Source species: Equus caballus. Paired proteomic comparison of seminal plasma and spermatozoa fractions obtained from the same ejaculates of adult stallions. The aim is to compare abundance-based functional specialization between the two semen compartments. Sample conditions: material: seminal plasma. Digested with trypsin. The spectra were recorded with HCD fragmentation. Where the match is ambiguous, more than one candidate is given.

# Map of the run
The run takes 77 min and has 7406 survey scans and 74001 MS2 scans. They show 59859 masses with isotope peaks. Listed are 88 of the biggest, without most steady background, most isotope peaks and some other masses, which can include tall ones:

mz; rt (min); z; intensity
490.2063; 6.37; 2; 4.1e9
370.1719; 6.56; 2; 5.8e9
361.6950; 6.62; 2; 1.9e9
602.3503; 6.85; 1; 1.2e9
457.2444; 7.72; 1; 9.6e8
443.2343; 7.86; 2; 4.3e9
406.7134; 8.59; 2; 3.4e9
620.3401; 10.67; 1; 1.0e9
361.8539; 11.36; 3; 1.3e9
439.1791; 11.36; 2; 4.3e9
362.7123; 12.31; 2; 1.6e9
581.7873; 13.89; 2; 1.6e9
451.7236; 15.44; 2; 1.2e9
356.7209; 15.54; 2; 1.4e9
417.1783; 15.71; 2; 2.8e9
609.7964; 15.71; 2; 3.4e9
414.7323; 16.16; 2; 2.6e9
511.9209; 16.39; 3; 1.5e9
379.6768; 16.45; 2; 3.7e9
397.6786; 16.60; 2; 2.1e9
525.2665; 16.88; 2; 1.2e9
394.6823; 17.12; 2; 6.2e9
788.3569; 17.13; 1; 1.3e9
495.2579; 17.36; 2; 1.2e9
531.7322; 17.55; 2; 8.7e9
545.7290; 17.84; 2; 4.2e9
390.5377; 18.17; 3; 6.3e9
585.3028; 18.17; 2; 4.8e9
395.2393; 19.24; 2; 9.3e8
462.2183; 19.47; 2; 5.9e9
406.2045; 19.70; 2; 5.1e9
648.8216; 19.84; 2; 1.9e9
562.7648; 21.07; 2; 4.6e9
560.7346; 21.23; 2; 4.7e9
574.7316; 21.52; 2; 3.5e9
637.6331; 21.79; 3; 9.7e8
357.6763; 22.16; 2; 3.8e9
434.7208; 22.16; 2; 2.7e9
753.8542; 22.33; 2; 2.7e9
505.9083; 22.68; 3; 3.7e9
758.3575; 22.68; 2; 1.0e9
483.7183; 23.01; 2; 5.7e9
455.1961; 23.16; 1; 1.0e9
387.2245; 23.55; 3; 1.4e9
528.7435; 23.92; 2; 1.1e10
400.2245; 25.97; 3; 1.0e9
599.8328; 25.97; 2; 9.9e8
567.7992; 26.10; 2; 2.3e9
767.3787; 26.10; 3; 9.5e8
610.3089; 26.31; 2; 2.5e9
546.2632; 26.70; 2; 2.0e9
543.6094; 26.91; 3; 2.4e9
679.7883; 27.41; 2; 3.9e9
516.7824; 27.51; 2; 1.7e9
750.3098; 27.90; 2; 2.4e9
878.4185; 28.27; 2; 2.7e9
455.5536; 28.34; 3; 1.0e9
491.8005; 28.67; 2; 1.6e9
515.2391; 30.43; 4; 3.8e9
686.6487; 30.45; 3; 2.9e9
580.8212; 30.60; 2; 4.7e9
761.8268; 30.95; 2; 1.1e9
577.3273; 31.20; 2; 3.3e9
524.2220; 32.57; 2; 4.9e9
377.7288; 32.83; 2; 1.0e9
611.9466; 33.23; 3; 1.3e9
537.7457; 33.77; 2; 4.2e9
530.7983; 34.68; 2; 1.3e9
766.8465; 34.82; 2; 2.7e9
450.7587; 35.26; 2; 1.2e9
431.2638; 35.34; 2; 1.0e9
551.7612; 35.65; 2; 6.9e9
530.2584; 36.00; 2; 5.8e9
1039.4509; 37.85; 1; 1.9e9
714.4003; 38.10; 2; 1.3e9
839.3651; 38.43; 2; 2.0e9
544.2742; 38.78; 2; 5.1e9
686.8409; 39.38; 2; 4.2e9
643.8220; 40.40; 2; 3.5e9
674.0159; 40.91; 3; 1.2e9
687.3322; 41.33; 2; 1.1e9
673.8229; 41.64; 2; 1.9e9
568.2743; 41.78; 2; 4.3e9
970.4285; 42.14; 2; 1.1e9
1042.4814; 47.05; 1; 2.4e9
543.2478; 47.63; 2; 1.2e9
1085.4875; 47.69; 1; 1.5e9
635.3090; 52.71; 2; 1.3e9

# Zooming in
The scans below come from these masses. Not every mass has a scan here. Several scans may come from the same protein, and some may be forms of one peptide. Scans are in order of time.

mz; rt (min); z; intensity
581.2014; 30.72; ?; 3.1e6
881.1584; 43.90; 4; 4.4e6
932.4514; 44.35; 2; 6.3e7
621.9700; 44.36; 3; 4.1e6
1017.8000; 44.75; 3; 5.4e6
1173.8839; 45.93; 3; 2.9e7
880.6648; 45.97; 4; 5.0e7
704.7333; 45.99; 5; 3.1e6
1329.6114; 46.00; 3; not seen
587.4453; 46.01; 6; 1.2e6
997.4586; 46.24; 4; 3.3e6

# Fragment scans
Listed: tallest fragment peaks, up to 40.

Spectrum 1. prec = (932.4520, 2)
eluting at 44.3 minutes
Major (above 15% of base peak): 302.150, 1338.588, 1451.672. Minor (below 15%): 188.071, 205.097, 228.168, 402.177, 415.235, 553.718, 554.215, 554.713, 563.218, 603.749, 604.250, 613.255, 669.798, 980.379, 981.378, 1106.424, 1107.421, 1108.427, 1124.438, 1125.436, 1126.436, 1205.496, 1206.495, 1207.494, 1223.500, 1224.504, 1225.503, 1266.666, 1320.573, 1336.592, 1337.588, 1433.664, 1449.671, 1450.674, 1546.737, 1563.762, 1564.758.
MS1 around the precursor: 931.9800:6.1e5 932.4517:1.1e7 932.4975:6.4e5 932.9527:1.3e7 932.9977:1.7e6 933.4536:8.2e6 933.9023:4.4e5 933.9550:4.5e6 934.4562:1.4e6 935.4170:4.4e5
Peak labels:
205.097  y1
302.150  y2
415.235  y3
402.177  b3
980.379  b8
1124.438  b10
1223.500  b11
1336.592  b12
1449.671  b13
1106.424  b10-H2O
553.718  b10-H2O++
1205.496  b11-H2O
Candidate sequences:
1) TYHTC(+57.02)TTDGSVLLIPW [99%]
Protein: Fibronectin type-II domain-containing protein (LOC100070087, A0A3Q2HNU3)

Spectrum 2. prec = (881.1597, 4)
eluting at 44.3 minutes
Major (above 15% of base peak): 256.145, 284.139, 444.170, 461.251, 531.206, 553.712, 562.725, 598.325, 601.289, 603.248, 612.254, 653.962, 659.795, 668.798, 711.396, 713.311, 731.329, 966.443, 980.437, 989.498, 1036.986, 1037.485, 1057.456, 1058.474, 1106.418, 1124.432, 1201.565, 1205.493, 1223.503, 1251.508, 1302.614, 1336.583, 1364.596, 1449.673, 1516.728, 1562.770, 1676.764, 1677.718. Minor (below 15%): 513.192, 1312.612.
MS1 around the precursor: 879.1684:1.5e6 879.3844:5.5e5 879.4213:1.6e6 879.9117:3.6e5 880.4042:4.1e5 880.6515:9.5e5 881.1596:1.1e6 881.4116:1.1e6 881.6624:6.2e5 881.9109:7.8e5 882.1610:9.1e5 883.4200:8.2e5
Peak labels:
461.251  y4
711.396  y6
989.498  y8
1201.565  y10
601.289  y10++
1302.614  y11
1516.728  y13
1676.764  y14
980.437  y16++
653.962  y16+++
1036.986  y17++
1124.432  b10
562.725  b10++
1223.503  b11
612.254  b11++
1336.583  b12
668.798  b12++
1449.673  b13
1562.770  b14
1106.418  b10-H2O
553.712  b10-H2O++
1205.493  b11-H2O
603.248  b11-H2O++
659.795  b12-H2O++
256.145  int PW-CO
284.139  int PW
444.170  int PWC(+57.02)
1037.485  y17++ M+1
Candidate sequences:
1) TYHTC(+57.02)TTDGSVLLIPWC(+57.02)S(+27.99)VTPDYDLHGAWK [35%]
2) other [65%]
Protein: Fibronectin type-II domain-containing protein (LOC100070087, A0A3Q2HNU3), if the peptide is right

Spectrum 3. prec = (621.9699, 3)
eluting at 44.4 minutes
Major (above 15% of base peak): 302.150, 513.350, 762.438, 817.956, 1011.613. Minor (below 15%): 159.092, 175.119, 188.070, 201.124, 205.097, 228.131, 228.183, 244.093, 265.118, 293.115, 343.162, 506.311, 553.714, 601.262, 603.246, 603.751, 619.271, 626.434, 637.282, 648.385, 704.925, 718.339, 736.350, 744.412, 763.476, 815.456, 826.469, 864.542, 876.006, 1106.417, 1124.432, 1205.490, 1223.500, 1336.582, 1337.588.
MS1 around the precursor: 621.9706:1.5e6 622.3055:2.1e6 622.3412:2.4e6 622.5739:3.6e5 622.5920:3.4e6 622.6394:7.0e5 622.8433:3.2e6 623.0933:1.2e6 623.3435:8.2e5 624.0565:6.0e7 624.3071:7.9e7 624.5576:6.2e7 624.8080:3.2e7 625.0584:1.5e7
The same neutral mass as scan 1, in a different charge state and at about the same time. Recurring here: scan 1's b10, b11, b12, y1 and y2.
Peak labels:
205.097  y1
302.150  y2
265.118  b2
1124.432  b10
1223.500  b11
1336.582  b12
1106.417  b10-H2O
553.714  b10-H2O++
1205.490  b11-H2O
603.246  b11-H2O++
159.092  Imm-W
603.751  b11-H2O++ M+1
1337.588  b12 M+1
Candidate sequences:
1) TYHTC(+57.02)TTDGSVLLIPW [90%]
Protein: Fibronectin type-II domain-containing protein (LOC100070087, A0A3Q2HNU3)

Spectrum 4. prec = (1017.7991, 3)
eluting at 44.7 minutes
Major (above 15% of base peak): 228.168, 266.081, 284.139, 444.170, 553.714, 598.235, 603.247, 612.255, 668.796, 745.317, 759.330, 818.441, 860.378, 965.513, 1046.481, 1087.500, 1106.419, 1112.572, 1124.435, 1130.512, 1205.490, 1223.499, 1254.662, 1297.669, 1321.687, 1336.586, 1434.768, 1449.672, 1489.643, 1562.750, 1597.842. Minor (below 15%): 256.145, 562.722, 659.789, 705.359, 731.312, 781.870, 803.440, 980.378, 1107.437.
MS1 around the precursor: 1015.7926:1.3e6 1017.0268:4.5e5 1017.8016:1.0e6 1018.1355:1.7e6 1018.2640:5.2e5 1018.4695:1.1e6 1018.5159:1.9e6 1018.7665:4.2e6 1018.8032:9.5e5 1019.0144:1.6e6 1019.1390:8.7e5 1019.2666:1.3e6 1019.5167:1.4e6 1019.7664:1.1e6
Relative to scan 1, the neutral mass is about 1187.49 Da heavier. Recurring here: scan 1's b8, b10, b11, b12 and b13. Shifted by that mass: that scan's y2 to 1489.643 (y12 here).
Peak labels:
759.330  y6
860.378  y7
1046.481  y9
1489.643  y12
745.317  y12++
980.378  b8
1124.435  b10
562.722  b10++
1223.499  b11
612.255  b11++
1336.586  b12
668.796  b12++
1449.672  b13
1562.750  b14
1106.419  b10-H2O
553.714  b10-H2O++
1205.490  b11-H2O
603.247  b11-H2O++
659.789  b12-H2O++
1087.500  b19-H2O++
256.145  int PW-CO
284.139  int PW
444.170  int PWC(+57.02)
Candidate sequences:
1) TYHTC(+57.02)TTDGSVLLIPWC(+57.02)SVTPDYDLH [90%]
Protein: Fibronectin type-II domain-containing protein (LOC100070087, A0A3Q2HNU3)

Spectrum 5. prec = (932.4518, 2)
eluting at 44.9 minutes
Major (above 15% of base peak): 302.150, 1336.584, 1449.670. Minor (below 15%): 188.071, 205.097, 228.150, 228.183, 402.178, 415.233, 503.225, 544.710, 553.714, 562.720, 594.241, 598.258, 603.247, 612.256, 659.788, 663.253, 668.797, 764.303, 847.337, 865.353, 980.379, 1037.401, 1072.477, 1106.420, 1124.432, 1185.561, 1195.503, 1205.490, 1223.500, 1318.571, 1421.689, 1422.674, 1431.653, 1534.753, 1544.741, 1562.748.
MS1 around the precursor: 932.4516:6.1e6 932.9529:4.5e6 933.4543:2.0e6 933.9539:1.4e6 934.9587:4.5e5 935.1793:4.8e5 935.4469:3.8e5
Same precursor as scan 1. Recurring here: scan 1's b8, b10, b11, b12, b13, y1, y2 and y3.
Peak labels:
205.097  y1
302.150  y2
415.233  y3
402.178  b3
503.225  b4
663.253  b5
764.303  b6
865.353  b7
980.379  b8
1037.401  b9
1124.432  b10
562.720  b10++
1223.500  b11
612.256  b11++
1336.584  b12
668.797  b12++
1449.670  b13
1562.748  b14
847.337  b7-H2O
1106.420  b10-H2O
553.714  b10-H2O++
1205.490  b11-H2O
603.247  b11-H2O++
1318.571  b12-H2O
659.788  b12-H2O++
1431.653  b13-H2O
1544.741  b14-H2O
1195.503  a11
1534.753  a14
Candidate sequences:
1) TYHTC(+57.02)TTDGSVLLIPW [99%]
Protein: Fibronectin type-II domain-containing protein (LOC100070087, A0A3Q2HNU3)

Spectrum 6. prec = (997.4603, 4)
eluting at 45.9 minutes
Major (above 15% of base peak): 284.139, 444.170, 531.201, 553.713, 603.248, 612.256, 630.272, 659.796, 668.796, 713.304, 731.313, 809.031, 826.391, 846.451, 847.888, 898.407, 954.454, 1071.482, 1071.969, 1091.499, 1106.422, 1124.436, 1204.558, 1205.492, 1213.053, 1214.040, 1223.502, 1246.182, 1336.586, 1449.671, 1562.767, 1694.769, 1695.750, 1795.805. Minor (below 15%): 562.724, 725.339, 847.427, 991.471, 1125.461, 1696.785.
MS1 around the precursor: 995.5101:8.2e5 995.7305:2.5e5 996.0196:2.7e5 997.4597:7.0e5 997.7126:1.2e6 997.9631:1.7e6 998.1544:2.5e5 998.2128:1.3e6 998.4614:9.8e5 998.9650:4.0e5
Peak labels:
826.391  y5
954.454  y7
1091.499  y8
1694.769  y13
847.888  y13++
1795.805  y14
898.407  y14++
991.471  y16++
1071.482  y17++
1213.053  y19++
809.031  y19+++
1124.436  b10
562.724  b10++
1223.502  b11
612.256  b11++
1336.586  b12
668.796  b12++
1449.671  b13
725.339  b13++
1562.767  b14
1106.422  b10-H2O
553.713  b10-H2O++
1205.492  b11-H2O
603.248  b11-H2O++
659.796  b12-H2O++
284.139  int PW
444.170  int PWC(+57.02)
531.201  int PWC(+57.02)S
630.272  int PWC(+57.02)SV
Candidate sequences:
1) TYHTC(+57.02)TTDGSVLLIPWC(+57.02)SVTPDYDLHGAWK(+57.02)YC(+57.02)I [35%]
2) other [65%]
Protein: Fibronectin type-II domain-containing protein (LOC100070087, A0A3Q2HNU3), if the peptide is right

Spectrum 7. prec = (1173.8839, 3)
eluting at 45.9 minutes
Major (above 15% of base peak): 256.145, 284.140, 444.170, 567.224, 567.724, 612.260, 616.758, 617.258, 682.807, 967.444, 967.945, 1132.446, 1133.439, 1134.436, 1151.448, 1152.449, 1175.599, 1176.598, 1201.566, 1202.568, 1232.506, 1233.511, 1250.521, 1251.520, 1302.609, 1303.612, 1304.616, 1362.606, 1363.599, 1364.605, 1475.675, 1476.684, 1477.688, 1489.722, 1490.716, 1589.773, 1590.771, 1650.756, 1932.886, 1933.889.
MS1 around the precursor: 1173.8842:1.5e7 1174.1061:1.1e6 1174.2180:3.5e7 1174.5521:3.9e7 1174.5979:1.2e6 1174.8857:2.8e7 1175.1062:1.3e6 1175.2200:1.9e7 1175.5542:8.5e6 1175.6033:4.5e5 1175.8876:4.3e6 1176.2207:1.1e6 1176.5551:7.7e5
Peak labels: nothing assigned
Candidate sequences: no confident match

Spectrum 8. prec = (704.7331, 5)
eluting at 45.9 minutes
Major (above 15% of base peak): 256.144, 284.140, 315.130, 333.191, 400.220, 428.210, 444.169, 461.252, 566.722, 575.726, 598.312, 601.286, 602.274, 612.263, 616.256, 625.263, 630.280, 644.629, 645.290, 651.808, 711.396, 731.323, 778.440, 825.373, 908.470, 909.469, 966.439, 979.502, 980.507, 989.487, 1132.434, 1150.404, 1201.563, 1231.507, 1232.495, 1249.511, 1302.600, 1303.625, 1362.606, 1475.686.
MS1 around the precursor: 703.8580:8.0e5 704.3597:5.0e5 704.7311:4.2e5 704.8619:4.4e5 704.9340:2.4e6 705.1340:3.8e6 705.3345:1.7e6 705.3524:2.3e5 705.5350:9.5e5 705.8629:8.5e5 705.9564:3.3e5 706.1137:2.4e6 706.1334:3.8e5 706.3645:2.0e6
Peak labels: nothing assigned
Candidate sequences: unidentified

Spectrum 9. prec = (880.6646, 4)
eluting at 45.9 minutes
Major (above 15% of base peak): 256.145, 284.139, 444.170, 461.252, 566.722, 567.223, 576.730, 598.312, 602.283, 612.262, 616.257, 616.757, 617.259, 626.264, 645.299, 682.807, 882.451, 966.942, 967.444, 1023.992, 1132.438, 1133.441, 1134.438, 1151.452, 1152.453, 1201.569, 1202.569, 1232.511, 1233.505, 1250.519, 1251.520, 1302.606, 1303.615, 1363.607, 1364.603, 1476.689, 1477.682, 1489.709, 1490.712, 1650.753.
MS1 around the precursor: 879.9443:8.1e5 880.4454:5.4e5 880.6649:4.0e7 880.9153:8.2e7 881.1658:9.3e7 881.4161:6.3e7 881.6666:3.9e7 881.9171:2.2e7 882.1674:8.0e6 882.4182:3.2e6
Peak labels: nothing assigned
Candidate sequences: unassigned

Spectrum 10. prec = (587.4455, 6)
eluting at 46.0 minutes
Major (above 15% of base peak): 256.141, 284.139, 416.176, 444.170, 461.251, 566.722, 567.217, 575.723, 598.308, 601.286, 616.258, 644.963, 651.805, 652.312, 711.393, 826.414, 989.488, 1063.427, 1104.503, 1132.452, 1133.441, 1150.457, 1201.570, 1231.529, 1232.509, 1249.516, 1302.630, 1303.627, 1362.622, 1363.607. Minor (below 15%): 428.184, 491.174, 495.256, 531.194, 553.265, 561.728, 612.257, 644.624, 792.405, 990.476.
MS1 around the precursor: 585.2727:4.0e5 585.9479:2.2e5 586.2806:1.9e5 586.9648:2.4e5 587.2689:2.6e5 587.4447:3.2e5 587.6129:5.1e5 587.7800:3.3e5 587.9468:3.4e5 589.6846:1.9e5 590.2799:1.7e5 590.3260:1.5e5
Peak labels:
461.251  y4
598.308  y5
711.393  y6
826.414  y7
989.488  y8
1104.503  y9
1201.570  y10
601.286  y10++
1302.630  y11
651.805  y11++
644.624  y16+++
1063.427  b9
1150.457  b10
575.723  b10++
1249.516  b11
1362.622  b12
1132.452  b10-H2O
566.722  b10-H2O++
1231.529  b11-H2O
616.258  b11-H2O++
284.139  int PW
444.170  int PWC(+57.02)
491.174  int PDYD
644.963  y16+++ M+1
652.312  y11++ M+1
1303.627  y11 M+1
Candidate sequences:
1) (+26.02)-TYHTC(+57.02)TTDGSVLLIPWC(+57.02)SVTPDYDLHGAWK [35%]
2) other [65%]
Protein: Fibronectin type-II domain-containing protein (LOC100070087, A0A3Q2HNU3), if the peptide is right

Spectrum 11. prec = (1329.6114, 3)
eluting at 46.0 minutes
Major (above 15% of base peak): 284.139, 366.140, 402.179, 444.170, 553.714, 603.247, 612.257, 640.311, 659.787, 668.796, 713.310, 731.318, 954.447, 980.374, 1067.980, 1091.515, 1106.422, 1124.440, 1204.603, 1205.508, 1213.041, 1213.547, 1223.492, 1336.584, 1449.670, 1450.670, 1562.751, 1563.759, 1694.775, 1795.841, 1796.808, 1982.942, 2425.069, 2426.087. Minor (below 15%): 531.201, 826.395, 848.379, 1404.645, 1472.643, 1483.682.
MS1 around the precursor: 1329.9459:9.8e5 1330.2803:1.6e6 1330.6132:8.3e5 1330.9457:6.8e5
Peak labels:
640.311  y4
826.395  y5
954.447  y7
1091.515  y8
1204.603  y9
1694.775  y13
1795.841  y14
2425.069  y19
1213.041  y19++
402.179  b3
980.374  b8
1124.440  b10
1223.492  b11
612.257  b11++
1336.584  b12
668.796  b12++
1449.670  b13
1562.751  b14
1106.422  b10-H2O
553.714  b10-H2O++
1205.508  b11-H2O
603.247  b11-H2O++
659.787  b12-H2O++
284.139  int PW
444.170  int PWC(+57.02)
531.201  int PWC(+57.02)S
731.318  int PWC(+57.02)SVT
1213.547  y19++ M+1
1450.670  b13 M+1
1563.759  b14 M+1
Candidate sequences:
1) TYHTC(+57.02)TTDGSVLLIPWC(+57.02)SVTPDYDLHGAWK(+57.02)YC(+57.02)I [40%]
2) other [60%]
Protein: Fibronectin type-II domain-containing protein (LOC100070087, A0A3Q2HNU3), if the peptide is right

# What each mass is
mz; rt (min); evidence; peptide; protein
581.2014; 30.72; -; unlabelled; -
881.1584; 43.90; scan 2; TYHTC(+57.02)TTDGSVLLIPWC(+57.02)S(+27.99)VTPDYDLHGAWK (only a guess); Fibronectin type-II domain-containing protein (A0A3Q2HNU3), if the peptide is right
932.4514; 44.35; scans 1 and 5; TYHTC(+57.02)TTDGSVLLIPW; Fibronectin type-II domain-containing protein (A0A3Q2HNU3)
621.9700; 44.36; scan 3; TYHTC(+57.02)TTDGSVLLIPW; Fibronectin type-II domain-containing protein (A0A3Q2HNU3)
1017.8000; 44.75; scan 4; TYHTC(+57.02)TTDGSVLLIPWC(+57.02)SVTPDYDLH; Fibronectin type-II domain-containing protein (A0A3Q2HNU3)
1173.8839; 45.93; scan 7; unlabelled; -
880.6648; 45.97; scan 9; unlabelled; -
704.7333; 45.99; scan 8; unlabelled; -
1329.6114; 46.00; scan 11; TYHTC(+57.02)TTDGSVLLIPWC(+57.02)SVTPDYDLHGAWK(+57.02)YC(+57.02)I (only a guess); Fibronectin type-II domain-containing protein (A0A3Q2HNU3), if the peptide is right
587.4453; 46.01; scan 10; (+26.02)-TYHTC(+57.02)TTDGSVLLIPWC(+57.02)SVTPDYDLHGAWK (only a guess); Fibronectin type-II domain-containing protein (A0A3Q2HNU3), if the peptide is right
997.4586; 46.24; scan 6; TYHTC(+57.02)TTDGSVLLIPWC(+57.02)SVTPDYDLHGAWK(+57.02)YC(+57.02)I (only a guess); Fibronectin type-II domain-containing protein (A0A3Q2HNU3), if the peptide is right

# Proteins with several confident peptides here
- Scans 1, 3, 4 and 5: 2 peptides of Fibronectin type-II domain-containing protein (LOC100070087, A0A3Q2HNU3). These scans cover residues 99-124 of its 131 residues. Scans 2, 6, 10 and 11 may belong here too.